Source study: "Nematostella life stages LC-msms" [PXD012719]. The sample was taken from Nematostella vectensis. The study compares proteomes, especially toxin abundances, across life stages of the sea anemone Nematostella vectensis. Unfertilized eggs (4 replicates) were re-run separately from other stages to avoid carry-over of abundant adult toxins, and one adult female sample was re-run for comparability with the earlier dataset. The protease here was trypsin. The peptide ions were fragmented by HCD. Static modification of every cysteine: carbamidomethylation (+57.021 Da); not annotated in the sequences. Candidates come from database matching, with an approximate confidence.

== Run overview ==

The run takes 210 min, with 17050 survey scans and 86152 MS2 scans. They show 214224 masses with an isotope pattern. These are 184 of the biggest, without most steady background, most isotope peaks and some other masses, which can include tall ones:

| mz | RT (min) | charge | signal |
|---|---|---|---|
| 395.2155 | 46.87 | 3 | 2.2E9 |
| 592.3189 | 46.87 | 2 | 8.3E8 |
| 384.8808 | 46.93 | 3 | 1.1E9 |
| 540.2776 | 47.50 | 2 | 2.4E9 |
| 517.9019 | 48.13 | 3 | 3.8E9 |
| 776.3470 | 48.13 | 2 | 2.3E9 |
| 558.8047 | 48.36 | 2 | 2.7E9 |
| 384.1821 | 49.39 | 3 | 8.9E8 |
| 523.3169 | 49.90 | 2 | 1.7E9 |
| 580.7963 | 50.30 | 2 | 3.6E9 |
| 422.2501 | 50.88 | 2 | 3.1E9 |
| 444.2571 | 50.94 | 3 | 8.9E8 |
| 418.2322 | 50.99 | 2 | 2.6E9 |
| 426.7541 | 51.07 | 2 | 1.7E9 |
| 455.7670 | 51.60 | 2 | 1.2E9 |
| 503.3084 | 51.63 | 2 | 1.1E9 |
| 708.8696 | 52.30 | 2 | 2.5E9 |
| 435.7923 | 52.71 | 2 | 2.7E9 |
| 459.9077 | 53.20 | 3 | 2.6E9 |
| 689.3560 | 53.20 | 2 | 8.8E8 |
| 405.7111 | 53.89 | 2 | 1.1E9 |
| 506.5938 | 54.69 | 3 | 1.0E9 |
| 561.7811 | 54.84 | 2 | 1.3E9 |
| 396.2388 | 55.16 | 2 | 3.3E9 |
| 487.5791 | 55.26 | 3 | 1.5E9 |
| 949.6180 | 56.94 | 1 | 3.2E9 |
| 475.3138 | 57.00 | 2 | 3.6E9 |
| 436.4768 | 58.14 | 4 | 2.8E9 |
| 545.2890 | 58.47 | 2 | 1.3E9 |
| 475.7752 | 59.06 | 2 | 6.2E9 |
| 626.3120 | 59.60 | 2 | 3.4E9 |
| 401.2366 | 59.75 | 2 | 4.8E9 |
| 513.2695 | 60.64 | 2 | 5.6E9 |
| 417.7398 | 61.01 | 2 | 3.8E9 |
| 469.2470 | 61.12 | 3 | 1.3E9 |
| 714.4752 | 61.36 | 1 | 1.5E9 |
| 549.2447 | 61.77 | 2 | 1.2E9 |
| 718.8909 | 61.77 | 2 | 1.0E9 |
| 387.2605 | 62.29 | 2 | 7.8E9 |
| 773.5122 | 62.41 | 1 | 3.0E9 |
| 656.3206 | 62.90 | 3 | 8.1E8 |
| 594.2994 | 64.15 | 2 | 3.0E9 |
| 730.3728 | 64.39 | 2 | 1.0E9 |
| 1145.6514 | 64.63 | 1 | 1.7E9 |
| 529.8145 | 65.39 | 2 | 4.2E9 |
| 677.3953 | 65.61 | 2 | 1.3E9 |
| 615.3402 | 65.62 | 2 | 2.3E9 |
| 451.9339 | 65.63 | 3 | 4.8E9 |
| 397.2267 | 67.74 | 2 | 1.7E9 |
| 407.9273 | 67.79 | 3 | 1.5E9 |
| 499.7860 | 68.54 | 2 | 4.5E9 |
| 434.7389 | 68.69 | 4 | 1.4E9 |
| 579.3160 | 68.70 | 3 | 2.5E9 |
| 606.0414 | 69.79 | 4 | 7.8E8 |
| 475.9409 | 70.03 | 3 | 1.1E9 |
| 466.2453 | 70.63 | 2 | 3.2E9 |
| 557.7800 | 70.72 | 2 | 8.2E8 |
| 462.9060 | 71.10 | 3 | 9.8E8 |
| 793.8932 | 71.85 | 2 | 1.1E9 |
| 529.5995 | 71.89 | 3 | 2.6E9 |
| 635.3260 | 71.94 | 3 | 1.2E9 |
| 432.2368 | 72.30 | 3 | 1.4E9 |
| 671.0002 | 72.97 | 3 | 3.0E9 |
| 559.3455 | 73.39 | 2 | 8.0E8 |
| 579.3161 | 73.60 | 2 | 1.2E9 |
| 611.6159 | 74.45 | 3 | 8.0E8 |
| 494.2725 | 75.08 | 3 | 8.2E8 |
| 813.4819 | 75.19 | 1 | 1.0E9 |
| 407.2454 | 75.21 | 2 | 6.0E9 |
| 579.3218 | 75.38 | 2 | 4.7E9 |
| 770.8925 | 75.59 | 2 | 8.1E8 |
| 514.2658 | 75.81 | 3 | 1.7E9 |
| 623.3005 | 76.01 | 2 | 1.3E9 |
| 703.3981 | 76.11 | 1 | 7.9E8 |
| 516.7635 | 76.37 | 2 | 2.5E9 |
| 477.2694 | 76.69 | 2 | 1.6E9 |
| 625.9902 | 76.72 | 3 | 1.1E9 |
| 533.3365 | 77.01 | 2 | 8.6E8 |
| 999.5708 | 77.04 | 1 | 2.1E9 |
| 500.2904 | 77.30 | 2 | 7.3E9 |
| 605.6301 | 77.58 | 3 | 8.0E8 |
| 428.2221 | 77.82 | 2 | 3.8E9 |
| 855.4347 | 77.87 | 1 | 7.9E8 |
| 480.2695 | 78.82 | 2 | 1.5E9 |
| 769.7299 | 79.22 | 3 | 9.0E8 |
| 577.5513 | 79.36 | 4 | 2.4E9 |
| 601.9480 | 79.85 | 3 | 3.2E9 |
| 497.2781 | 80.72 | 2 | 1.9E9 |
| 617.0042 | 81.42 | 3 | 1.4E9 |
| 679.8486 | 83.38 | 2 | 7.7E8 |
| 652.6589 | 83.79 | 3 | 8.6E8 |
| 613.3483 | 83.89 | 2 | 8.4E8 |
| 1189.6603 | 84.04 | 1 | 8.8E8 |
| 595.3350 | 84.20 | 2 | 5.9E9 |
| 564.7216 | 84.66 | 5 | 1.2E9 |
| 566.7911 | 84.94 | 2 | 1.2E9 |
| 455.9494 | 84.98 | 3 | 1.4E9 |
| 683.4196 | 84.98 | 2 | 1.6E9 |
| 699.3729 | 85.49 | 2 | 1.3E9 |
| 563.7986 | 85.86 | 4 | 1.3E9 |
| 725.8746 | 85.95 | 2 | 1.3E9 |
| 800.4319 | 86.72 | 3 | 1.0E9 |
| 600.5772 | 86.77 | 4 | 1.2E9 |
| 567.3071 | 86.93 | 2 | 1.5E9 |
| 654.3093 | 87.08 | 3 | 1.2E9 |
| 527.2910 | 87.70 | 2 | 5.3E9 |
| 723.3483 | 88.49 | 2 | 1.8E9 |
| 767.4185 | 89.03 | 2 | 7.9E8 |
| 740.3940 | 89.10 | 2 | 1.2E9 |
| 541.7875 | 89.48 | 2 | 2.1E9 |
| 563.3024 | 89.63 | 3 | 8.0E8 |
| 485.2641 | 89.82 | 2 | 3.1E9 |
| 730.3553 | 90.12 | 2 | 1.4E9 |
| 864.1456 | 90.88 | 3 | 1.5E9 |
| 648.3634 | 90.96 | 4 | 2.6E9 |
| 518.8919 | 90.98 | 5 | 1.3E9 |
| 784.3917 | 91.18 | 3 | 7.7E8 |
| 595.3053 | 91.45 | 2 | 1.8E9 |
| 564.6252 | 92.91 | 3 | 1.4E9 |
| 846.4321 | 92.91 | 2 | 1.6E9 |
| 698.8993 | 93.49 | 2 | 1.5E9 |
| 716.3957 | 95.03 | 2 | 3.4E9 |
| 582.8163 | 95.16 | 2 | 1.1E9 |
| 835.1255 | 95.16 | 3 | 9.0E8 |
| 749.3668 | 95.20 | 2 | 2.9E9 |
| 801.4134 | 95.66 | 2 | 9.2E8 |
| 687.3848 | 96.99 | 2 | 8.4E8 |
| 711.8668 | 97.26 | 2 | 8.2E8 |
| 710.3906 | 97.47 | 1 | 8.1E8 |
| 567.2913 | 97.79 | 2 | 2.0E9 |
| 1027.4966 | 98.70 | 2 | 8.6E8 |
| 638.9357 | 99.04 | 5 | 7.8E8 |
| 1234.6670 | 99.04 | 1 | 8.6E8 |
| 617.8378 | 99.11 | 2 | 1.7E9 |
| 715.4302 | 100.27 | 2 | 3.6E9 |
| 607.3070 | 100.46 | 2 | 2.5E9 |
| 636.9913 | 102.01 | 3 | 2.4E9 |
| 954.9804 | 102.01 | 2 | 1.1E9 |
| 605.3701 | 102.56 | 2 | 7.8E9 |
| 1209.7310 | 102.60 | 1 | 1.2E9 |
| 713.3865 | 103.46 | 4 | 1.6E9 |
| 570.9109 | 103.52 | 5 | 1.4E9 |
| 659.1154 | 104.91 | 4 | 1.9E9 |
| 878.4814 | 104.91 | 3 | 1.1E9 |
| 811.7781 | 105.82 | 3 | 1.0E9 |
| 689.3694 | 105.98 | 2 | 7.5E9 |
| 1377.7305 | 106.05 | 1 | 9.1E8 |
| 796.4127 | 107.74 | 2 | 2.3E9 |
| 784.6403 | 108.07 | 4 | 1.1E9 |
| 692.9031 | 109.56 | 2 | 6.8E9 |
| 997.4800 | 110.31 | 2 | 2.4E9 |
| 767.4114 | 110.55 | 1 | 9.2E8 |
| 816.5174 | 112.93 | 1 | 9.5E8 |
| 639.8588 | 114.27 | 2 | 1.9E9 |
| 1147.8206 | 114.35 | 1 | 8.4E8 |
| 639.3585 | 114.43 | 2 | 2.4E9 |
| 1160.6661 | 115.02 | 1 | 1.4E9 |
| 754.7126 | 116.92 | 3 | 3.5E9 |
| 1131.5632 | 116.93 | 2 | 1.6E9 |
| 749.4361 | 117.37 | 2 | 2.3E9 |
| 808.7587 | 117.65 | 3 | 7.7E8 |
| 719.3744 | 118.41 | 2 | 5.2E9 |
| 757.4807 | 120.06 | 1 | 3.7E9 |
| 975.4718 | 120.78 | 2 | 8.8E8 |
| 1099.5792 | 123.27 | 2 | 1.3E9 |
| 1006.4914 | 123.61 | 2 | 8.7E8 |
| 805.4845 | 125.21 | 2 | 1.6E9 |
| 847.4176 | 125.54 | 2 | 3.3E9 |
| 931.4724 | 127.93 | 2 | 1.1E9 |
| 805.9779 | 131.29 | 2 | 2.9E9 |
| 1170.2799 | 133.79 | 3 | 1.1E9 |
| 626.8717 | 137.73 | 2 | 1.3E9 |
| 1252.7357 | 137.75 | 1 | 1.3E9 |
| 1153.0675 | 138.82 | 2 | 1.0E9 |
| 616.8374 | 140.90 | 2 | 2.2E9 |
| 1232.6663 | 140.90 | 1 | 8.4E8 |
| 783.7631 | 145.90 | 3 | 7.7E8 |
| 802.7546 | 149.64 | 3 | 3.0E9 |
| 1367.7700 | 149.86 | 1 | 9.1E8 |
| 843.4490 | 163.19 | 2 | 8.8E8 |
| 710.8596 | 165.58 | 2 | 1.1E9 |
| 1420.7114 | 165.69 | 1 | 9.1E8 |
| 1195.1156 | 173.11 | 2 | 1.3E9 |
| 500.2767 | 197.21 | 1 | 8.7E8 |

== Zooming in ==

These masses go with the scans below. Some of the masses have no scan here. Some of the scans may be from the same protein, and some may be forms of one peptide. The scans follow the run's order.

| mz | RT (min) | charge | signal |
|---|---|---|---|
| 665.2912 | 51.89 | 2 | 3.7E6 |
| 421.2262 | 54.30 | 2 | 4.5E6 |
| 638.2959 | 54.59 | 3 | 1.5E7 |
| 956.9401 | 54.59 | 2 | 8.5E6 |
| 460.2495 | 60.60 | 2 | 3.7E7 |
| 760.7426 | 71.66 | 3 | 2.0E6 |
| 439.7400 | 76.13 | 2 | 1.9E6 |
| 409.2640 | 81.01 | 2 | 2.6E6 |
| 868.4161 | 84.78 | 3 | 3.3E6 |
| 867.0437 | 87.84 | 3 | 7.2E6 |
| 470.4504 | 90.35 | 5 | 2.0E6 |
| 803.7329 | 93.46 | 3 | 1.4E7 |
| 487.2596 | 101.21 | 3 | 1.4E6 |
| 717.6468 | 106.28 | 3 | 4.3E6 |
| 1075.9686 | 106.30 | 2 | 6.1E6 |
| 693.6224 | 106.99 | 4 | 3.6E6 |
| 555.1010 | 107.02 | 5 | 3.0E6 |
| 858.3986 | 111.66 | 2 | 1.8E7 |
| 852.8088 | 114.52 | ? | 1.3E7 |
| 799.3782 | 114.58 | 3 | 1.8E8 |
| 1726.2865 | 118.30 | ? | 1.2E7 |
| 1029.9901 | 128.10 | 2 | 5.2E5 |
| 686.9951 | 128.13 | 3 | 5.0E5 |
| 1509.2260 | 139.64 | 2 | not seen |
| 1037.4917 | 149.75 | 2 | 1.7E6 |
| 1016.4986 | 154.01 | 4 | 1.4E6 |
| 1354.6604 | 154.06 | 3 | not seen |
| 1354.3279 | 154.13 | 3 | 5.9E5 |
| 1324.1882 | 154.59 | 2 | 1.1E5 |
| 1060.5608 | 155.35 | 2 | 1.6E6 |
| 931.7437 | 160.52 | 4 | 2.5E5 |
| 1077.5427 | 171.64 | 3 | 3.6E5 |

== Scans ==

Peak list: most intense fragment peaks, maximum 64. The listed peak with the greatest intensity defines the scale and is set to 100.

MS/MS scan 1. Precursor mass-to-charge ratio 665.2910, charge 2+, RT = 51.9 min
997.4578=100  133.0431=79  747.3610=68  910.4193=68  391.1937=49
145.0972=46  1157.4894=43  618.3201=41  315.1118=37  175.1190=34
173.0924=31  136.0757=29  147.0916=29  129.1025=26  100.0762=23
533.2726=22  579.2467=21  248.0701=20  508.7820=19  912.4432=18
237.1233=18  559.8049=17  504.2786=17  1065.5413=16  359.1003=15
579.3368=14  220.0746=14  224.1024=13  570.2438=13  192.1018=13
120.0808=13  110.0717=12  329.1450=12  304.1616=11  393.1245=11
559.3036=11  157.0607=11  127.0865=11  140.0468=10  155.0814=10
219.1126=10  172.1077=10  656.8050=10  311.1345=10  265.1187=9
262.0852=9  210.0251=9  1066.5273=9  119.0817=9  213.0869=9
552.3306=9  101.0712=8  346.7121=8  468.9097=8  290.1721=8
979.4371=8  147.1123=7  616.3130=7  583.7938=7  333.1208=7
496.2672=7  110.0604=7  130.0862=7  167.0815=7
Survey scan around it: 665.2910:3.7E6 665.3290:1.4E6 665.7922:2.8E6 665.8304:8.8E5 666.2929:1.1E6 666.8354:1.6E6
Assignments: imm C(cam) 133.0431, imm Y 136.0757, a2 145.0972, b2-H2O 155.0814, b2 173.0924, y1 175.1190, internal CS-CO 220.0746, internal CS 248.0701, internal TC 262.0852, y2 304.1616, b3-H2O 315.1118, b3 333.1208, y3 391.1937, y4 504.2786, y9-H2O^2 570.2438, y9^2 579.2467, y5 618.3201, y6 747.3610, y7 910.4193, y8 997.4578, y9 1157.4894
Putative peptide: ATCSYENLSER
P(correct): 99%
Source protein: DNA polymerase delta subunit 2 (NEMVEDRAFT_v1g244660, A7SEA6)

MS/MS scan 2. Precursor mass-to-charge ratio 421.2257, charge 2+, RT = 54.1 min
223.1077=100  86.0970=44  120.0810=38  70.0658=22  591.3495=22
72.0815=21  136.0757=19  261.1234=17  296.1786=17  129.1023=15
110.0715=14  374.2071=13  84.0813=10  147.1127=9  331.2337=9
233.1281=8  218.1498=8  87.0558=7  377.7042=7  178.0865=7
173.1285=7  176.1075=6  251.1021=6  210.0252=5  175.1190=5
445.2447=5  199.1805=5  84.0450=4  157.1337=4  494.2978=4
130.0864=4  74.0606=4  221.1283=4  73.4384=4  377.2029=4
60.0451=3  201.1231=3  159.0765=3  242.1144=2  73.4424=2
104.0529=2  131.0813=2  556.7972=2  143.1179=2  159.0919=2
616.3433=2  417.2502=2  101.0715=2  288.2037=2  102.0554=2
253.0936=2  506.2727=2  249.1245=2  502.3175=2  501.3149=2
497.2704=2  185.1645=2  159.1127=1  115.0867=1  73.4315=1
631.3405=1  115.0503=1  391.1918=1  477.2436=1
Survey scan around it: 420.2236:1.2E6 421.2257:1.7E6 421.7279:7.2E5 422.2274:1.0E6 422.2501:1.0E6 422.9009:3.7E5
Assignments: a1 60.0451, imm P 70.0658, imm K-NH3 84.0813, imm L/I 86.0970, y1-H2O 129.1023, y1-NH3 130.0864, imm Y 136.0757, y1 147.1127, y2-NH3 201.1231, y2 218.1498, a2 223.1077, internal YP-CO 233.1281, b2 251.1021, internal YP 261.1234, y5^2 296.1786, y3 331.2337, internal PYL 374.2071, internal PYLA 445.2447, y4 494.2978, y5 591.3495
Putative peptide: SYPYLAK
P(correct): 99%
Source protein: Cathepsin L (NEMVEDRAFT_v1g181181, A7RRL9)

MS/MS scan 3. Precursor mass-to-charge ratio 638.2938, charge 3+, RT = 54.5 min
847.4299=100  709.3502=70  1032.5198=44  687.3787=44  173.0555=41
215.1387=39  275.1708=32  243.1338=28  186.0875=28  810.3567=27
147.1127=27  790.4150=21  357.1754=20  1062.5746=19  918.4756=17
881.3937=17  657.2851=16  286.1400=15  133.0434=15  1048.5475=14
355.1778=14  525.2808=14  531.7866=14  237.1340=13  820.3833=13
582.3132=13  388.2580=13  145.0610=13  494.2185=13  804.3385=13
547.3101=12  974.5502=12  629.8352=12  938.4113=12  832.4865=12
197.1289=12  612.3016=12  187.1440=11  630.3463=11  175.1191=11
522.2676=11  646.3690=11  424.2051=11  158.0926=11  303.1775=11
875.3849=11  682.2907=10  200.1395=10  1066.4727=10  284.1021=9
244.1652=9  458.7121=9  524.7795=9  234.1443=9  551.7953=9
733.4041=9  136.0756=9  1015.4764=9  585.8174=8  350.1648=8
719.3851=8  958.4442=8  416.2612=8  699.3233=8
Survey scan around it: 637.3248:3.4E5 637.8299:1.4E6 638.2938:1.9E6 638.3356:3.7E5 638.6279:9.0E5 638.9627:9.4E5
Assignments: a1 133.0434, imm Y 136.0756, y1 147.1127, y2 234.1443, y6^2 355.1778, b4 494.2185, y5 612.3016, b5 657.2851, y6 709.3502, b6 804.3385, y7-NH3 820.3833, b7 875.3849
Putative peptide: CPHVYFASNQPSYQSK
P(correct): 99%
Source protein: DNA polymerase delta subunit 2 (NEMVEDRAFT_v1g244660, A7SEA6)
Another precursor seems to contribute: IENAGGSVMIQR/2 at m/z 637.83, with y1 175.1191, b2 243.1338, y2 303.1775, b3 357.1754, y3 416.2612, y5 646.3690, y6 733.4041, y9 918.4756, y10 1032.5198

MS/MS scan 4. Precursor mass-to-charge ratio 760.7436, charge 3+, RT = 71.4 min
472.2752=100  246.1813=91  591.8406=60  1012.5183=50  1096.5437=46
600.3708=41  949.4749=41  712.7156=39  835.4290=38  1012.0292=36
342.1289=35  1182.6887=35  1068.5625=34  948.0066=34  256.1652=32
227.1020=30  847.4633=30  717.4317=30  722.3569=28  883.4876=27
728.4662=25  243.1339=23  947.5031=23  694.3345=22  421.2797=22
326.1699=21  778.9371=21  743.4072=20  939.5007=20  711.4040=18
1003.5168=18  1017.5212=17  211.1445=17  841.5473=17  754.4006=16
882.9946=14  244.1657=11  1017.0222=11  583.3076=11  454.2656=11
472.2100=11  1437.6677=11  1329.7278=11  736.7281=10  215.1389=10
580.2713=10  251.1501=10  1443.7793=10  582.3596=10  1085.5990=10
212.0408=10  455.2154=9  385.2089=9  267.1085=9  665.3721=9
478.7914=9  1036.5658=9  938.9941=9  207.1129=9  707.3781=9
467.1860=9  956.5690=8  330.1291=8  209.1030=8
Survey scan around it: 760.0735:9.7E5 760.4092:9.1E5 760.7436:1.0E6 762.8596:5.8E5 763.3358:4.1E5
Assignments: nothing assigned
Putative peptide: not identified

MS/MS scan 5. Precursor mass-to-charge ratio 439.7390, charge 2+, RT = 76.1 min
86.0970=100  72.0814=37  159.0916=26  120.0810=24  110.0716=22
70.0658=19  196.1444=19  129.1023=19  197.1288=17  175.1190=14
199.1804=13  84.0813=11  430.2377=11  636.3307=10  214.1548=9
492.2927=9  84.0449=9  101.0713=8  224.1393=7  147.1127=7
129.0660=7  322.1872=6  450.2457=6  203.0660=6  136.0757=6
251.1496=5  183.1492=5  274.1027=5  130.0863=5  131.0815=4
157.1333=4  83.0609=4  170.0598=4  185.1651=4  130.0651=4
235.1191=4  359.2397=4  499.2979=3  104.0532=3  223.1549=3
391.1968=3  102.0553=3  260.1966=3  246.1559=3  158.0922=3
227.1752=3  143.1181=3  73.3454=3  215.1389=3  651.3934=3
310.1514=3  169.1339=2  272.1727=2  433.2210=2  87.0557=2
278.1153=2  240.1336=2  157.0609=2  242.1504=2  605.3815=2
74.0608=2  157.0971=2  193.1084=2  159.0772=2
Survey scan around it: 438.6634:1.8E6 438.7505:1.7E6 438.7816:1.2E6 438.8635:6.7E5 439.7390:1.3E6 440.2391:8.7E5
Assignments: imm L/I 86.0970, imm F 120.0810, y1-NH3 158.0922, y1 175.1190, b2 203.0660, internal AIG 242.1504, b3 274.1027, y2 322.1872, y4 492.2927, y5 605.3815
Putative peptide: SDAIGIFR
P(correct): 99%
Source protein: Glycerate kinase (NEMVEDRAFT_v1g188893, A7SEK0)

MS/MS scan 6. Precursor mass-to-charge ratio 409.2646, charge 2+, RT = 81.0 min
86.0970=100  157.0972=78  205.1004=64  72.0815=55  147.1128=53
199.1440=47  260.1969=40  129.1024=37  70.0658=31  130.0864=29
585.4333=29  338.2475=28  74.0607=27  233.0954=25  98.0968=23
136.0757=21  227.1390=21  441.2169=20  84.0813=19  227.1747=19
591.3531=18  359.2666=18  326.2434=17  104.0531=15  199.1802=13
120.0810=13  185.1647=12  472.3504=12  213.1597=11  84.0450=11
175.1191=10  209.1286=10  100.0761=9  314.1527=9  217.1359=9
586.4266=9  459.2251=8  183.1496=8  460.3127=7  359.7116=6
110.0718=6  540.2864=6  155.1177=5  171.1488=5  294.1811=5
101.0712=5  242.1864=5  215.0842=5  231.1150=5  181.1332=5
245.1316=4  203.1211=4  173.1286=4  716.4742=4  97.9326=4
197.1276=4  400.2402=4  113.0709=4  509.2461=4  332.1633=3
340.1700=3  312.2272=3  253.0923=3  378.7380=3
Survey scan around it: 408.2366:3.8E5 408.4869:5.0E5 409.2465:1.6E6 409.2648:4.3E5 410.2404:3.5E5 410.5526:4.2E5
Assignments: imm V 72.0815, a1 74.0607, imm K-NH3 84.0813, imm L/I 86.0970, imm M 104.0531, y1-H2O 129.1024, y1-NH3 130.0864, y1 147.1128, internal IV-CO 185.1647, internal LI-CO 199.1802, a2 205.1004, internal IV 213.1597, b2-H2O 215.0842, internal ML-CO 217.1359, internal LI 227.1747, b2 233.0954, y2-H2O 242.1864, internal ML 245.1316, y2 260.1969, internal LIV 326.2434, y3 359.2666, y4 472.3504, y5 585.4333, y6 716.4742
Putative peptide: TMLIVLK
P(correct): 99%
Source protein: Aminoglycoside phosphotransferase domain-containing protein (NEMVEDRAFT_v1g207020, A7S596)

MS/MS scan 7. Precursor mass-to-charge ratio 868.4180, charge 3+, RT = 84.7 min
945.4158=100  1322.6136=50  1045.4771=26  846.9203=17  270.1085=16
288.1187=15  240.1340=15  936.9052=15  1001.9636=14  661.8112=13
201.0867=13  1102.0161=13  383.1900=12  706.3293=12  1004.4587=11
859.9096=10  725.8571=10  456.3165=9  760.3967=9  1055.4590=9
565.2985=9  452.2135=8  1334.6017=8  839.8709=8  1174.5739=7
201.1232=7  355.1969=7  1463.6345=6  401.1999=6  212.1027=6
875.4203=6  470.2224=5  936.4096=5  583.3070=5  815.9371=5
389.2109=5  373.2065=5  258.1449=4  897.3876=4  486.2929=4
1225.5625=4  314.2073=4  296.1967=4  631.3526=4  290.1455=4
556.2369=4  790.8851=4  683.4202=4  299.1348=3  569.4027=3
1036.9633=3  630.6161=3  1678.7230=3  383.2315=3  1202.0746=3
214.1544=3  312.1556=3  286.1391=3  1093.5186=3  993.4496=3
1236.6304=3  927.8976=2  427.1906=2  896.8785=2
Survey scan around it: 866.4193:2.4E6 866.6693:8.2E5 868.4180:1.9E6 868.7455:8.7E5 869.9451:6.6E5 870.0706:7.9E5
Assignments: b2 201.0867, internal SL 201.1232, internal PN 212.1027, b3-H2O 270.1085, b3 288.1187, y2 290.1455, internal SLL-H2O 296.1967, internal PNS 299.1348, internal SLL 314.2073, a4 373.2065, b4-H2O 383.1900, y3 389.2109, b4 401.1999, internal PNSQ 427.1906, internal PNSQE 556.2369, b6-H2O 583.3070, y5 631.3526, y6 760.3967, y14^2 839.8709, y7 875.4203, y15^2 896.8785, y15^2 13C 897.3876, y16-H2O^2 936.4096, y16-NH3^2 936.9052, y16^2 945.4158, y17-NH3^2 993.4496, y17^2 1001.9636, y8 1004.4587, y18-NH3^2 1036.9633, y18^2 1045.4771, y19-NH3^2 1093.5186, y19^2 1102.0161, y10 1174.5739, y21^2 1202.0746, y11 1334.6017, y12 1463.6345, y14 1678.7230
Putative peptide: AESLLSLPNSQECGIEDENKVDR
P(correct): 90%
Source protein: DNA polymerase delta subunit 2 (NEMVEDRAFT_v1g244660, A7SEA6)

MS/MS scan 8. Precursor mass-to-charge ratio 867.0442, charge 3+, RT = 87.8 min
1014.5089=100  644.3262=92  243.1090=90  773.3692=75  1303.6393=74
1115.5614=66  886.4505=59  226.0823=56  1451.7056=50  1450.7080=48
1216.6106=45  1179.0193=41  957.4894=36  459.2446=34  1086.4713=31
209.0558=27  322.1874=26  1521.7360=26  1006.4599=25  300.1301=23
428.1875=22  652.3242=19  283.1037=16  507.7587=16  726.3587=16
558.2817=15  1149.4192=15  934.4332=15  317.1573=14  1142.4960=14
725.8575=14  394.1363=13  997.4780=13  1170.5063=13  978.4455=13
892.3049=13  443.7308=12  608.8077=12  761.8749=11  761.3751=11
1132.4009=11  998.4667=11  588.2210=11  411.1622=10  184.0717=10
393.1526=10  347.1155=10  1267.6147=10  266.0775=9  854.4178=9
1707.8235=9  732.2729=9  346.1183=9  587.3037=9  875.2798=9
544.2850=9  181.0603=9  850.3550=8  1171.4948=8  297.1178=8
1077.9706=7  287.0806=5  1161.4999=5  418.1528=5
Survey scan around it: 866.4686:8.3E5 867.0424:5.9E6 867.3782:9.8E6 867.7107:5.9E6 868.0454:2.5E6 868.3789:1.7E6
Assignments: b2-NH3 226.0823, b2 243.1090, b3-NH3 283.1037, b3 300.1301, y2 322.1874, internal GQC 346.1183, internal CW 347.1155, b4-NH3 411.1622, internal CWA 418.1528, b4 428.1875, y7^2 443.7308, y3 459.2446, y9^2 507.7587, y10^2 558.2817, y4 587.3037, b5 588.2210, y11^2 608.8077, y5 644.3262, y12^2 652.3242, y13^2 725.8575, y13^2 13C 726.3587, b7 732.2729, y14^2 761.3751, y14^2 13C 761.8749, y6 773.3692, y15^2 854.4178, b8-NH3 875.2798, y7 886.4505, b8 892.3049, y16^2 934.4332, y8 957.4894, y9-NH3 997.4780, y18^2 1006.4599, y9 1014.5089, y19^2 1086.4713, y10 1115.5614, b10-NH3 1132.4009, b10 1149.4192, y21-NH3^2 1170.5063, y21^2 1179.0193, y11 1216.6106, y12 1303.6393, y13 1450.7080, y13 13C 1451.7056, y14 1521.7360, y15 1707.8235
Putative peptide: NQGQCGSCWAFSTTGALEGQHFR
P(correct): 99%
Source protein: Cathepsin L (NEMVEDRAFT_v1g181181, A7RRL9)

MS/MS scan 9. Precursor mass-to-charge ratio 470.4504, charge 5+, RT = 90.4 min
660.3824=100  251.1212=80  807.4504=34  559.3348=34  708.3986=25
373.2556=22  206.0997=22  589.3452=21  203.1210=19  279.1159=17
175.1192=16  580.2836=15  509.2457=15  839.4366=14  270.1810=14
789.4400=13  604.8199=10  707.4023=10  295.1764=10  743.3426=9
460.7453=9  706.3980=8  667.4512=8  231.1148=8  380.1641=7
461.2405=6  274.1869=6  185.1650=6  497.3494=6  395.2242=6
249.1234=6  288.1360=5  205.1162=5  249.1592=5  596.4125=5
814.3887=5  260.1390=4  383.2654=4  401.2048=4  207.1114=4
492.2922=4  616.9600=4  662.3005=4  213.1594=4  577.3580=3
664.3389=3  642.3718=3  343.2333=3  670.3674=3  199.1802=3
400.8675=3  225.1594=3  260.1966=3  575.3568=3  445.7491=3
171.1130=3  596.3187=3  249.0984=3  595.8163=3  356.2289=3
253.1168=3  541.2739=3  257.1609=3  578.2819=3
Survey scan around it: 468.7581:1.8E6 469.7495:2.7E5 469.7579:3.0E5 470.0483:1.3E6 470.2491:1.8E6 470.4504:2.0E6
Assignments: b2 171.1130, y1 175.1192, b3 270.1810, y5^2 295.1764, b4 383.2654, y4 492.2922, y13^3 541.2739, y5 589.3452, y10-H2O^2 595.8163, y10-H2O^2 13C 596.3187, y10^2 604.8199, y11-H2O^2 664.3389, b7-H2O 707.4023, b7-NH3 708.3986
Putative peptide: LGVLVNEFEHPFHTHPGFLR picked at isotope +2
P(correct): 90%
Source protein: Dynamin-type G domain-containing protein (NEMVEDRAFT_v1g101013, A7S1L1)

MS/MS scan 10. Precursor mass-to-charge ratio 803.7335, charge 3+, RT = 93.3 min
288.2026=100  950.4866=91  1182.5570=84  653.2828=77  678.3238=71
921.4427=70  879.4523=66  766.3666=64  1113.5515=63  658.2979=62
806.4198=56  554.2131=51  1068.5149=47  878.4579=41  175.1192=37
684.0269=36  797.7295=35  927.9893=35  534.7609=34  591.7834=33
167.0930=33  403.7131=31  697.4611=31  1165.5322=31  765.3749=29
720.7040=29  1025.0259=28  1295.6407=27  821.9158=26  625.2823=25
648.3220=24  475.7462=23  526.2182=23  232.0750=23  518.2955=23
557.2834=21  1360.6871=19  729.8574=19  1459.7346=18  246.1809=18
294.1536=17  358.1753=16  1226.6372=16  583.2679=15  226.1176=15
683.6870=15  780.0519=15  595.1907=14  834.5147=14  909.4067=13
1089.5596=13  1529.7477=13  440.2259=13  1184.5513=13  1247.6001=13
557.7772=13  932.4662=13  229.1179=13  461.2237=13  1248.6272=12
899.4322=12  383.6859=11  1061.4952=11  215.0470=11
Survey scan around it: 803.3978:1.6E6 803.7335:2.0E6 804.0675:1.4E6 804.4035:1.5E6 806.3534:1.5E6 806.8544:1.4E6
Assignments: nothing assigned
Putative peptide: none found

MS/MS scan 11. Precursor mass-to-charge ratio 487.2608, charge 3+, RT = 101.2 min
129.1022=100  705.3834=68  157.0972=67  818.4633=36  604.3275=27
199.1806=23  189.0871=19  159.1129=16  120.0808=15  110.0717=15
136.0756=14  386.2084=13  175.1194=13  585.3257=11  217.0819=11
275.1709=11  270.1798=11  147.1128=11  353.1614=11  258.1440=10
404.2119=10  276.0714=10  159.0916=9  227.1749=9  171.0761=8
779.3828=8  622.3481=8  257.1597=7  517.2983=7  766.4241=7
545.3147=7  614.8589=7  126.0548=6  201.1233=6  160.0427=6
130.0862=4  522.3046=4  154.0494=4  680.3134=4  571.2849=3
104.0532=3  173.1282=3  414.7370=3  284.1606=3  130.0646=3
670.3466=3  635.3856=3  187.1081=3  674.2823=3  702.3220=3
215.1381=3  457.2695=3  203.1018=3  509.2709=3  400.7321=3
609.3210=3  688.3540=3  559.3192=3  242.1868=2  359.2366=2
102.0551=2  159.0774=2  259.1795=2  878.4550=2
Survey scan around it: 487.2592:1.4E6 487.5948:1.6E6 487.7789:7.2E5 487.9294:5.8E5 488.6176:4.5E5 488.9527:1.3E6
Assignments: imm E 102.0551, imm M 104.0532, imm H 110.0717, imm Y 136.0756, y1 175.1194, a2 189.0871, b2 217.0819, y8^2 509.2709, y4 522.3046, y10^2 622.3481, y5 635.3856, y6 766.4241
Putative peptide: SELINHMLAYIR
P(correct): 90%
Source protein: Maestro heat-like repeat-containing protein family member 1 (NEMVEDRAFT_v1g89449, A7RPZ1)

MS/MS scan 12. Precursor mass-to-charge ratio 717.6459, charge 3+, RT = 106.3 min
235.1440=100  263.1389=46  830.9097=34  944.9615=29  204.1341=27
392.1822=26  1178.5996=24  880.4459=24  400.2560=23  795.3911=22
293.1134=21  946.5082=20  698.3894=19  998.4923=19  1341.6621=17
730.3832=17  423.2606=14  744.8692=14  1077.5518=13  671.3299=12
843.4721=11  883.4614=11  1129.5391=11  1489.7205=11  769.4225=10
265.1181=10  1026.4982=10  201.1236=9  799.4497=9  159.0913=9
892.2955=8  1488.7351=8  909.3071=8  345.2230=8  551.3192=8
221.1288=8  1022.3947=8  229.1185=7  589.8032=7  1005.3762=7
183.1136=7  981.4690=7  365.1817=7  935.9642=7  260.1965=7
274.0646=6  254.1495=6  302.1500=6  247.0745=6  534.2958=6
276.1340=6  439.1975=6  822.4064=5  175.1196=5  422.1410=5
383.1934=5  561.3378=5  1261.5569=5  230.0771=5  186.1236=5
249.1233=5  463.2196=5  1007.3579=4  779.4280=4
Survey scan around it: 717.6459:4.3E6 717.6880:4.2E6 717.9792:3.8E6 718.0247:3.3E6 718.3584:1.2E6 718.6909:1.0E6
Assignments: y2 260.1965, y3 423.2606, y4-NH3 534.2958, y4 551.3192, y5 698.3894, y6 769.4225, y7 883.4614, b9-NH3 892.2955, b9 909.3071, y8-NH3 981.4690, y8 998.4923, b10-NH3 1005.3762, b10 1022.3947, y9 1129.5391
Putative peptide: YGNNGCEGGLMDNAFQYIK
P(correct): 99%
Source protein: Cathepsin L (NEMVEDRAFT_v1g181181, A7RRL9)
Another precursor seems to contribute: VYEVATFYTMFNREPVGK/3 at m/z 717.69, with y2 204.1341, b2 263.1389, b3 392.1822, y4 400.2560, y8 946.5082, y9 1077.5518, y10 1178.5996, y11 1341.6621, y12 1488.7351

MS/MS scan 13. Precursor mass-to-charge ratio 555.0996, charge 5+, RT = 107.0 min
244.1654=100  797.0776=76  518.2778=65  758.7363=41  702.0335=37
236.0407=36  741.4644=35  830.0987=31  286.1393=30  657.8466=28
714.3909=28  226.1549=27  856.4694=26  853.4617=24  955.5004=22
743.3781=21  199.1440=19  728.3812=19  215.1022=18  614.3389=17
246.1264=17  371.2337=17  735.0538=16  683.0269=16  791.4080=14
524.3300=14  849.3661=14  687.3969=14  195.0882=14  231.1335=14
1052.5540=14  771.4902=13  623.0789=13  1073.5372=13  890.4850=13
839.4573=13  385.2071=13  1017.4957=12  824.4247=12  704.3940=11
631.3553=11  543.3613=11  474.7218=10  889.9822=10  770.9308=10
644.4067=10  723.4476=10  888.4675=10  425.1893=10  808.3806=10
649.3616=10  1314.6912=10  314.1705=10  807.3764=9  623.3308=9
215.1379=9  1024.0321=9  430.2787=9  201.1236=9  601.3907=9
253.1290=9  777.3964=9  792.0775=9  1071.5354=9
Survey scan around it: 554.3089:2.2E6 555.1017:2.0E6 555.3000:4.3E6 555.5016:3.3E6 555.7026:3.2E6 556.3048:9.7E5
Assignments: internal GH 195.0882, internal VV 199.1440, internal LS 201.1236, internal VD 215.1022, y2-H2O 226.1549, y2 244.1654, internal VDA 286.1393, internal VVD 314.1705, internal AVVD 385.2071, y23^5 518.2778, y11^2 657.8466, y17^3 683.0269, y18^3 702.0335, y12^2 714.3909, y19^3 735.0538, y20^3 758.7363, y13^2 770.9308, y21^3 797.0776, y22^3 830.0987, y14^2 839.4573, y7 856.4694, y15^2 889.9822, y15^2 13C 890.4850, y16^2 955.5004, y17^2 1024.0321, y18^2 1052.5540, y11 1314.6912
Putative peptide: LAVVDAVGHMTHILSQDKLEEQLPK
P(correct): 99%
Source protein: Maestro heat-like repeat-containing protein family member 1 (NEMVEDRAFT_v1g89449, A7RPZ1)

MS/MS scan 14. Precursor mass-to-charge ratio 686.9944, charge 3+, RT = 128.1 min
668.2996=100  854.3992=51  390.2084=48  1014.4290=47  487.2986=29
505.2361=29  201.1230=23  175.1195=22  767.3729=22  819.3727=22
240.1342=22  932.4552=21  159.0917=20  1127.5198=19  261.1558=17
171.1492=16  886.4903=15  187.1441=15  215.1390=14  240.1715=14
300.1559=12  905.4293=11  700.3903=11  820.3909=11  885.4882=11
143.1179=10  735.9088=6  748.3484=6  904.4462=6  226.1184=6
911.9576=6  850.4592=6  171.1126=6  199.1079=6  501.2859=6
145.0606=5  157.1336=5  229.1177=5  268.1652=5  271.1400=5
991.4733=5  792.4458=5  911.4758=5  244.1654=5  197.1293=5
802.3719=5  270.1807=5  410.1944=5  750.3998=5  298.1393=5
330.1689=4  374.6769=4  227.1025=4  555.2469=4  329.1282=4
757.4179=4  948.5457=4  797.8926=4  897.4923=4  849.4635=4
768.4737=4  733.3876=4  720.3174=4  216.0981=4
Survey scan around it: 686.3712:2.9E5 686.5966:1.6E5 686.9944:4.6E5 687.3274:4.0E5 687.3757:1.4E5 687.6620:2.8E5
Assignments: a2 171.1492, y1 175.1195, internal SQ 216.0981, y3 390.2084, y4 505.2361, y9-H2O^2 555.2469, y5 668.2996, b6 748.3484, y6 767.3729, b7 819.3727, y7 854.3992, b8 932.4552, y8 1014.4290, y9 1127.5198
Putative peptide: VVNCFQALLCSVYDSQR
P(correct): 99%
Source protein: Maestro heat-like repeat-containing protein family member 1 (NEMVEDRAFT_v1g89449, A7RPZ1)

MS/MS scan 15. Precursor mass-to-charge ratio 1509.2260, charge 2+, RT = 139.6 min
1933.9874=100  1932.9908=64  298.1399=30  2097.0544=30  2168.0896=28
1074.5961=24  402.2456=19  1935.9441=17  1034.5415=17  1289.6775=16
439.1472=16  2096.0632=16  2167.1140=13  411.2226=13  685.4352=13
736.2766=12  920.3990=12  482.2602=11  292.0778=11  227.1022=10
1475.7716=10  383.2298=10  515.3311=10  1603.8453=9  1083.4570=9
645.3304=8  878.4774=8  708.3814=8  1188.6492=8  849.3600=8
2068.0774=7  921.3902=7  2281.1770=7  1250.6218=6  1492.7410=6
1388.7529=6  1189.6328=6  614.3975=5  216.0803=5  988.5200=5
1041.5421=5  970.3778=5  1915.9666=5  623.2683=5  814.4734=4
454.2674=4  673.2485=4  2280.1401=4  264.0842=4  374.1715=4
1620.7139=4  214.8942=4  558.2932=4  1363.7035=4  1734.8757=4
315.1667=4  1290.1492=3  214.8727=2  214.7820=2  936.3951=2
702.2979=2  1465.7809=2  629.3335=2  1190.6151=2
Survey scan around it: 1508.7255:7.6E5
Assignments: internal PE 227.1022, a2 264.0842, b2 292.0778, internal PEA 298.1399, internal QSV 315.1667, internal FPE 374.1715, y4 402.2456, internal PEAI 411.2226, b3 439.1472, internal PEAIA 482.2602, y5 515.3311, y6 614.3975, y7 685.4352, b6 736.2766, y8 814.4734, b7 849.3600, b8 920.3990, y10 1074.5961, b9 1083.4570, y11 1188.6492, y12 1289.6775, y13 1388.7529, y14 1475.7716, y15 1603.8453, y16 1734.8757, y18-NH3 1915.9666, y18 1932.9908, y18 13C 1933.9874, y19 2096.0632, y19 13C 2097.0544, y20 2167.1140, y21 2280.1401
Putative peptide: CMFPEAIAYPTMQSVTNPYEAVIGGIR picked at isotope +2
P(correct): 99%
Source protein: DNA polymerase delta subunit 2 (NEMVEDRAFT_v1g244660, A7SEA6)

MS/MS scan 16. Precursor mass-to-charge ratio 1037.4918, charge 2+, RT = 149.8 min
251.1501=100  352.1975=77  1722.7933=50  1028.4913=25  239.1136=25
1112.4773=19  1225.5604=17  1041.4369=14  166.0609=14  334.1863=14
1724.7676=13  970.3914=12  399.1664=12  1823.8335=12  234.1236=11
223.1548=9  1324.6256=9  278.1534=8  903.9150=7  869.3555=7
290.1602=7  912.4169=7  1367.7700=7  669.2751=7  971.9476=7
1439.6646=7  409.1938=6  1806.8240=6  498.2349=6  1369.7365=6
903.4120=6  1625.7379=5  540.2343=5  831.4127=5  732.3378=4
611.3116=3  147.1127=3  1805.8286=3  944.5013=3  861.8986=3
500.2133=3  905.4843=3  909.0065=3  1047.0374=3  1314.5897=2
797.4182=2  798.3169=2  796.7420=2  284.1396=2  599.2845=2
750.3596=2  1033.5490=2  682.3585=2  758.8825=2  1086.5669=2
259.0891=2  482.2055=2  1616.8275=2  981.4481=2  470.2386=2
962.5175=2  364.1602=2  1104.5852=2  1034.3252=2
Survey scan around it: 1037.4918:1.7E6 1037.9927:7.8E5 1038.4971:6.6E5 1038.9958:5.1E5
Assignments: y1 147.1127, a2 223.1548, internal HT 239.1136, b2 251.1501, y2 278.1534, internal PW 284.1396, b3-H2O 334.1863, b3 352.1975, internal PWD 399.1664, y3 409.1938, internal PWDV 498.2349, internal TPWD 500.2133, y4 540.2343, y5 669.2751, internal PWDVLA 682.3585, b6-H2O 732.3378, b6 750.3596, b14-H2O^2 758.8825, y6 798.3169, b7-H2O 831.4127, y15^2 861.8986, y7 869.3555, y16-H2O^2 903.4120, y16-NH3^2 903.9150, y16^2 912.4169, b8-H2O 944.5013, b8 962.5175, y17-H2O^2 971.9476, p-H2O^2 1028.4913, b9 1033.5490, y9 1041.4369, b10-H2O 1086.5669, b10 1104.5852, y10 1112.4773, y11 1225.5604, y12 1324.6256, y13 1439.6646, y14 1625.7379, y15 1722.7933, y16-H2O 1805.8286, y16-NH3 1806.8240, y16 1823.8335
Putative peptide: IHTPWDVLAATAEEMMMK
P(correct): 99%
Source protein: Anoctamin (NEMVEDRAFT_v1g30680, A7RKU9)

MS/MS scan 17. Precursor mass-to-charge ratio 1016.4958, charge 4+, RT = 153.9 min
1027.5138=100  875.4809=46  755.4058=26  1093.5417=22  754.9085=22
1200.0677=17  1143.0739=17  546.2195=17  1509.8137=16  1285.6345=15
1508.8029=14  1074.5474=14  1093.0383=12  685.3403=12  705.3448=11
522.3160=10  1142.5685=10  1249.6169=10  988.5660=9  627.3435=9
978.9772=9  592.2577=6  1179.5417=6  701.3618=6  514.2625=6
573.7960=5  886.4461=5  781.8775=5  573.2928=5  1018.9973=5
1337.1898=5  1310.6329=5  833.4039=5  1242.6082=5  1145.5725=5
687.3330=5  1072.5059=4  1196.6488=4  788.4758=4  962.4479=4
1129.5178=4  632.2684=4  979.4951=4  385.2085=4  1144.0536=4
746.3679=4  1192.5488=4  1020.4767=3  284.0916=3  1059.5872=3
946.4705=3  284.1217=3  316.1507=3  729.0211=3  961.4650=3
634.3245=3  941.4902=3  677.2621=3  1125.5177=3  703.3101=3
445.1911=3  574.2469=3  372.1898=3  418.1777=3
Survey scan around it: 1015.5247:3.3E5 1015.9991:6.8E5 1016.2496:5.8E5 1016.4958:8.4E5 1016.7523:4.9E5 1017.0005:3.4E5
Assignments: internal PGE 284.1217, b3 316.1507, internal VAVD 385.2085, internal ASCV 418.1777, b4 445.1911, y4 522.3160, internal PGEFD 546.2195, b5-H2O 574.2469, b5 592.2577, internal PTNHAL 634.3245, y18^3 685.3403, b6-H2O 687.3330, b6 705.3448, y19^3 729.0211, y13^2 754.9085, y13^2 13C 755.4058, b7 833.4039, y7 875.4809, y16-H2O^2 941.4902, b8 961.4650, y17^2 978.9772, y8 988.5660, y18-NH3^2 1018.9973, y18^2 1027.5138, y9 1059.5872, b9 1074.5474, y19^2 1093.0383, y19^2 13C 1093.5417, y20^2 1142.5685, y20^2 13C 1143.0739, b10 1145.5725, y10 1196.6488, y21^2 1200.0677, y22^2 1249.6169, y13 1508.8029, y13 13C 1509.8137
Putative peptide: SLDEFLQQLASCVAVDVMPGEFDPTNHALPQQPLHR picked at isotope +3
P(correct): 99%
Source protein: DNA polymerase delta subunit 2 (NEMVEDRAFT_v1g244660, A7SEA6)

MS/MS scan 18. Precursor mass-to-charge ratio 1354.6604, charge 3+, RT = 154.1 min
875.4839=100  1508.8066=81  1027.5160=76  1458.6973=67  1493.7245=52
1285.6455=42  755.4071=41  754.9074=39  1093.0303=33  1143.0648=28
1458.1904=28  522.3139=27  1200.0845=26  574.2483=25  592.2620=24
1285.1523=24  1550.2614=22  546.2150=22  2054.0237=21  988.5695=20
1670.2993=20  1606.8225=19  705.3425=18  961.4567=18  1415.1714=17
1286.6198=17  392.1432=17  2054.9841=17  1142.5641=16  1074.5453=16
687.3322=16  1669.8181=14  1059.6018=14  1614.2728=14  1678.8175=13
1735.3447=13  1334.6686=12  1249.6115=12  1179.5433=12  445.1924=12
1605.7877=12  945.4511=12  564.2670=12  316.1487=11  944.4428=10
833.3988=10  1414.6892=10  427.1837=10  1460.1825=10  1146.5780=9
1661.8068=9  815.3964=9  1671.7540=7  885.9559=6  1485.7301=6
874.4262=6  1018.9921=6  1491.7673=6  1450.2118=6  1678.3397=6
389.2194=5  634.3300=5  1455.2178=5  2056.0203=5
Assignments: b3 316.1487, internal FLQ 389.2194, internal DEF 392.1432, b4-H2O 427.1837, b4 445.1924, y4 522.3139, internal PGEFD 546.2150, a5 564.2670, b5-H2O 574.2483, b5 592.2620, internal PTNHAL 634.3300, b6-H2O 687.3322, b6 705.3425, y13^2 754.9074, y13^2 13C 755.4071, b7-H2O 815.3964, b7 833.3988, y7 875.4839, y15^2 885.9559, b8-NH3 944.4428, b8-NH3 13C 945.4511, b8 961.4567, y8 988.5695, y18-NH3^2 1018.9921, y18^2 1027.5160, y9 1059.6018, b9 1074.5453, y19^2 1093.0303, y20^2 1142.5641, y20^2 13C 1143.0648, y21^2 1200.0845, y22^2 1249.6115, y23^2 1285.1523, y23^2 13C 1285.6455, y24^2 1334.6686, y25^2 1414.6892, y26^2 1458.1904, y26^2 13C 1458.6973, y13-NH3 1491.7673, y27^2 1493.7245, y13 1508.8066, y28^2 1550.2614, y29-NH3^2 1605.7877, y14-NH3 1606.8225, y29^2 1614.2728, b15 1661.8068, y30-NH3^2 1669.8181, y30^2 1678.3397, y18 2054.0237
Putative peptide: SLDEFLQQLASCVAVDVMPGEFDPTNHALPQQPLHR picked at isotope +2
P(correct): 99%
Source protein: DNA polymerase delta subunit 2 (NEMVEDRAFT_v1g244660, A7SEA6)

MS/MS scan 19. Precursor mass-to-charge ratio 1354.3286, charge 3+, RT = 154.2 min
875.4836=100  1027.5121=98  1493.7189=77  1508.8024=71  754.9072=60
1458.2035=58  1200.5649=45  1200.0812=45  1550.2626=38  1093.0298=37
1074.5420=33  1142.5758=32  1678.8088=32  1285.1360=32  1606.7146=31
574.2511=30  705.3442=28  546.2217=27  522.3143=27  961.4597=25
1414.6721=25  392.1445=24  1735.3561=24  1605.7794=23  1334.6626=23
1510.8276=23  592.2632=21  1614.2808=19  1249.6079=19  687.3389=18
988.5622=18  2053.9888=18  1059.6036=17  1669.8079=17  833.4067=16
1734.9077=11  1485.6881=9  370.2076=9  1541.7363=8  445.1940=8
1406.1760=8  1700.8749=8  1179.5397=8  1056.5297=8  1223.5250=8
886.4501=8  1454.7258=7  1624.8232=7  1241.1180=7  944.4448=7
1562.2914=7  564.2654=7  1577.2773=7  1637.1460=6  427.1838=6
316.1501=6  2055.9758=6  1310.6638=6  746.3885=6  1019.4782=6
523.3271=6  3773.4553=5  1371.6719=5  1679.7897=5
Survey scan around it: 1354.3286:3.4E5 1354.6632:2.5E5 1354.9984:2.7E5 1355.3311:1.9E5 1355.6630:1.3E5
Assignments: b3 316.1501, internal LQQ 370.2076, internal DEF 392.1445, b4-H2O 427.1838, b4 445.1940, y4 522.3143, internal PGEFD 546.2217, a5 564.2654, b5-H2O 574.2511, b5 592.2632, b6-H2O 687.3389, b6 705.3442, y13-NH3^2 746.3885, y13^2 754.9072, b7 833.4067, y7 875.4836, b8-NH3 944.4448, b8 961.4597, y8 988.5622, y18^2 1027.5121, b9-H2O 1056.5297, y9 1059.6036, b9 1074.5420, y19^2 1093.0298, y20^2 1142.5758, y21^2 1200.0812, y22-NH3^2 1241.1180, y22^2 1249.6079, y23^2 1285.1360, y24^2 1334.6626, y25-NH3^2 1406.1760, y25^2 1414.6721, y26^2 1458.2035, y27^2 1493.7189, y13 1508.8024, y28-NH3^2 1541.7363, y28^2 1550.2626, y29-NH3^2 1605.7794, y29^2 1614.2808, y30-NH3^2 1669.8079, y18 2053.9888
Putative peptide: SLDEFLQQLASCVAVDVMPGEFDPTNHALPQQPLHR picked at isotope +1
P(correct): 99%
Source protein: DNA polymerase delta subunit 2 (NEMVEDRAFT_v1g244660, A7SEA6)

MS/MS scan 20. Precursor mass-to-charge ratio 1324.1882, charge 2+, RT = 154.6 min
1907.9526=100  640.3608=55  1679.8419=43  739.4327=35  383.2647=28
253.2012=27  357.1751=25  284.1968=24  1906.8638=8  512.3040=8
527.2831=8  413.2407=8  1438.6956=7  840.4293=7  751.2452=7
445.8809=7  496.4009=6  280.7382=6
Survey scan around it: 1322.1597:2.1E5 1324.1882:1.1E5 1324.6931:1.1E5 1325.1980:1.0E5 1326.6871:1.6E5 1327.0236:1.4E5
Assignments: b3 284.1968, internal VEQ 357.1751, b4 383.2647, b5 512.3040, b6 640.3608, b7 739.4327, y15^2 840.4293, y15 1679.8419, y17 1907.9526
Putative peptide: AVLVEQVPMPQFCLADTMLGLVSK picked at isotope +1
P(correct): 90%
Source protein: Calpain catalytic domain-containing protein (NEMVEDRAFT_v1g169580, A7SE78)

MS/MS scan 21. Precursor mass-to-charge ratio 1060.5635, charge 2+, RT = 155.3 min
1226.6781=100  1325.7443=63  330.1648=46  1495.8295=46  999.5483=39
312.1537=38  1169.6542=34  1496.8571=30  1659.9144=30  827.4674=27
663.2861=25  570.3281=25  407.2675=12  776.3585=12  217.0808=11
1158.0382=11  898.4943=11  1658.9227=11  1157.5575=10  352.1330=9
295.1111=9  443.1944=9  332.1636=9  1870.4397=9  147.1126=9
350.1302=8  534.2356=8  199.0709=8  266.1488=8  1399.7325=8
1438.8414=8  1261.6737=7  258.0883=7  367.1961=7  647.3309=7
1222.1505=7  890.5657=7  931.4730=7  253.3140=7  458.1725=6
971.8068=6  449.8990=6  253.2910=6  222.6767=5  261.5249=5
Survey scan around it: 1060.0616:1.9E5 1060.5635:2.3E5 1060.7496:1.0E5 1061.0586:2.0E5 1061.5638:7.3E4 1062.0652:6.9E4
Assignments: y1 147.1126, b2-H2O 199.0709, b2 217.0808, internal MY 295.1111, b3-H2O 312.1537, b3 330.1648, internal SLM 332.1636, internal MYG 352.1330, y3 407.2675, b4-H2O 443.1944, y4 570.3281, b6-H2O 663.2861, b7-H2O 776.3585, y7 827.4674, y8 898.4943, y9 999.5483, y11 1169.6542, y12 1226.6781, y13 1325.7443, y14 1438.8414, y15 1495.8295, y16 1658.9227, y16 13C 1659.9144
Putative peptide: ESLMYGIVGGLTAGSLYFLK picked at isotope +1
P(correct): 99%
Source protein: Cytochrome c oxidase assembly protein COX20, mitochondrial (NEMVEDRAFT_v1g238610, A7RIT5)

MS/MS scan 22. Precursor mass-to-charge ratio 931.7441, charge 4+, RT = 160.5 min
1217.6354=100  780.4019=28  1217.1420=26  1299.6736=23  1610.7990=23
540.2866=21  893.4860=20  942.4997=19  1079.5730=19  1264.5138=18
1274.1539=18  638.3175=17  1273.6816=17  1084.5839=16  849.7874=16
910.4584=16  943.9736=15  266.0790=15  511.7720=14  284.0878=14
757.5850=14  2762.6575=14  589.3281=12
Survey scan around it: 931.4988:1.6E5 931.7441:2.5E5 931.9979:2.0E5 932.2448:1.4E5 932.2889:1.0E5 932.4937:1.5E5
Assignments: b11^2 589.3281, b7 780.4019, b8 893.4860, y9 1084.5839, y21^2 1217.1420, y21^2 13C 1217.6354, y22^2 1273.6816
Putative peptide: NPRPSDIIQGVLGDCWFLSSLAVLAERPELLEK picked at isotope +1
P(correct): 55%
Source protein: Calpain catalytic domain-containing protein (NEMVEDRAFT_v1g169580, A7SE78), if the peptide is right

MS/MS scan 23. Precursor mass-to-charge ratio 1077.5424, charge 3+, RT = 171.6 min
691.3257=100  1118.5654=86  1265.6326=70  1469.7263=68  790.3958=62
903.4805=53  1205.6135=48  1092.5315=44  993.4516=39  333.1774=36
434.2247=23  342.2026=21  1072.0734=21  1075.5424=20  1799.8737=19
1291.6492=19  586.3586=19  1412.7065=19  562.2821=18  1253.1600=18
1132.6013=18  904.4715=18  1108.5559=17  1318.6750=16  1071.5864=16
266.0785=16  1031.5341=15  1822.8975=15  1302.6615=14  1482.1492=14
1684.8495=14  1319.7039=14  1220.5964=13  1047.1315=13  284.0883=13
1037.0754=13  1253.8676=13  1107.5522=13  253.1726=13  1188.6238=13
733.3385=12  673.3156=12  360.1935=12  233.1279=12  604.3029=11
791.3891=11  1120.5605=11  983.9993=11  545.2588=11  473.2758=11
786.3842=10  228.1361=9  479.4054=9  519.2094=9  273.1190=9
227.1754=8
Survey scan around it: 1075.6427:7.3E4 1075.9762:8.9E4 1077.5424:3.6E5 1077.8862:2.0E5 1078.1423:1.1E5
Assignments: internal LL 227.1754, internal SQG 273.1190, y3 333.1774, b3 342.2026, internal PYV 360.1935, y4 434.2247, internal PYVL 473.2758, y5-NH3 545.2588, y5 562.2821, internal PYVLL 586.3586, b5 604.3029, y6-H2O 673.3156, y6 691.3257, b6 733.3385, y7 790.3958, y8 903.4805, b8 993.4516, y9 1031.5341, b9 1092.5315, y10 1118.5654, b10 1205.6135, y11 1265.6326, b11 1318.6750, y12 1412.7065, y13 1469.7263, y15 1684.8495, y16 1799.8737
Putative peptide: LVEFDEPYVLLLN(deam)SQGFFSQLVEQTGEK
P(correct): 75%
Other candidates: LVEFDEPYVLLLNSQ(deam)GFFSQLVEQTGEK (10%); LVEFDEPYVLLLNSQGFFSQLVEQTGEK picked at isotope +1 (5%)
A deamidated peptide is hard to tell from a heavier isotope of the unmodified one.
Source protein: Uncharacterized protein (NEMVEDRAFT_v1g113931, A7SD34)

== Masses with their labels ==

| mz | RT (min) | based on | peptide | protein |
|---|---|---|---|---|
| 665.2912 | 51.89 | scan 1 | ATCSYENLSER | DNA polymerase delta subunit 2 (A7SEA6) |
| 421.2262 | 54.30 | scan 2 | SYPYLAK | Cathepsin L (A7RRL9) |
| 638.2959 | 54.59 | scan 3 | CPHVYFASNQPSYQSK | DNA polymerase delta subunit 2 (A7SEA6) |
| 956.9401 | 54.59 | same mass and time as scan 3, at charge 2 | CPHVYFASNQPSYQSK | DNA polymerase delta subunit 2 (A7SEA6) |
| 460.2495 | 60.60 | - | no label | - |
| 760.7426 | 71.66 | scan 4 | no label | - |
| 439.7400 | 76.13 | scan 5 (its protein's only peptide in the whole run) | SDAIGIFR | Glycerate kinase (A7SEK0) (rests on one peptide) |
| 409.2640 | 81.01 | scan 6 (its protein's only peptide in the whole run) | TMLIVLK | Aminoglycoside phosphotransferase domain-containing protein (A7S596) (rests on one peptide) |
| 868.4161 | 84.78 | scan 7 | AESLLSLPNSQECGIEDENKVDR | DNA polymerase delta subunit 2 (A7SEA6) |
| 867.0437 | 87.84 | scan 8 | NQGQCGSCWAFSTTGALEGQHFR | Cathepsin L (A7RRL9) |
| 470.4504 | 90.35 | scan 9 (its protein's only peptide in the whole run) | LGVLVNEFEHPFHTHPGFLR picked at isotope +2 | Dynamin-type G domain-containing protein (A7S1L1) (rests on one peptide) |
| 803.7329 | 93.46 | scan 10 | no label | - |
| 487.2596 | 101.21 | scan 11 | SELINHMLAYIR | Maestro heat-like repeat-containing protein family member 1 (A7RPZ1) |
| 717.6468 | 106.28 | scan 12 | YGNNGCEGGLMDNAFQYIK | Cathepsin L (A7RRL9) |
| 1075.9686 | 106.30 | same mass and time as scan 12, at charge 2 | YGNNGCEGGLMDNAFQYIK | Cathepsin L (A7RRL9) |
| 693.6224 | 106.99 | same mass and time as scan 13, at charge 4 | LAVVDAVGHMTHILSQDKLEEQLPK | Maestro heat-like repeat-containing protein family member 1 (A7RPZ1) |
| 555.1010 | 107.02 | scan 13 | LAVVDAVGHMTHILSQDKLEEQLPK | Maestro heat-like repeat-containing protein family member 1 (A7RPZ1) |
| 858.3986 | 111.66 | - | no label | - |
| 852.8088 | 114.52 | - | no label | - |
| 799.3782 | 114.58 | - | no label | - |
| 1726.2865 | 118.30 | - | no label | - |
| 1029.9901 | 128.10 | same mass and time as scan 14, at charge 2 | VVNCFQALLCSVYDSQR | Maestro heat-like repeat-containing protein family member 1 (A7RPZ1) |
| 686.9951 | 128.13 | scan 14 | VVNCFQALLCSVYDSQR | Maestro heat-like repeat-containing protein family member 1 (A7RPZ1) |
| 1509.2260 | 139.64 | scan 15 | CMFPEAIAYPTMQSVTNPYEAVIGGIR picked at isotope +2 | DNA polymerase delta subunit 2 (A7SEA6) |
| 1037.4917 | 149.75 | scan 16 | IHTPWDVLAATAEEMMMK | Anoctamin (A7RKU9) |
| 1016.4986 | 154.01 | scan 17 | SLDEFLQQLASCVAVDVMPGEFDPTNHALPQQPLHR picked at isotope +3 | DNA polymerase delta subunit 2 (A7SEA6) |
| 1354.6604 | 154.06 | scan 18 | SLDEFLQQLASCVAVDVMPGEFDPTNHALPQQPLHR picked at isotope +2 | DNA polymerase delta subunit 2 (A7SEA6) |
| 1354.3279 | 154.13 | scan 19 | SLDEFLQQLASCVAVDVMPGEFDPTNHALPQQPLHR picked at isotope +1 | DNA polymerase delta subunit 2 (A7SEA6) |
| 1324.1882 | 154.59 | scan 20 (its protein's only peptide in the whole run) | AVLVEQVPMPQFCLADTMLGLVSK picked at isotope +1 | Calpain catalytic domain-containing protein (A7SE78) (rests on one peptide) |
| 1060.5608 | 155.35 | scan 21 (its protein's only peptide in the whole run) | ESLMYGIVGGLTAGSLYFLK picked at isotope +1 | Cytochrome c oxidase assembly protein COX20, mitochondrial (A7RIT5) (rests on one peptide) |
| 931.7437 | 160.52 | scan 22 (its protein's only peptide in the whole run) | NPRPSDIIQGVLGDCWFLSSLAVLAERPELLEK picked at isotope +1 (uncertain) | Calpain catalytic domain-containing protein (A7SE78), if the peptide is right (rests on one peptide) |
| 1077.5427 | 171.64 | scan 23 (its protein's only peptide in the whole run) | LVEFDEPYVLLLN(deam)SQGFFSQLVEQTGEK (uncertain) | Uncharacterized protein (A7SD34) (rests on one peptide) |

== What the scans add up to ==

- Scans 1, 3, 7, 15, 17, 18 and 19: 5 peptides of DNA polymerase delta subunit 2 (NEMVEDRAFT_v1g244660, A7SEA6). These scans cover residues 16-49, 293-355 and 413-428 of its 514 residues.
- Scans 2, 8 and 12: 3 peptides of Cathepsin L (NEMVEDRAFT_v1g181181, A7RRL9). These scans cover residues 132-154, 174-192 and 202-208 of its 331 residues.
- Scans 11, 13 and 14: 3 peptides of Maestro heat-like repeat-containing protein family member 1 (NEMVEDRAFT_v1g89449, A7RPZ1). These scans cover residues 141-165, 710-721 and 1181-1197 of its 1495 residues.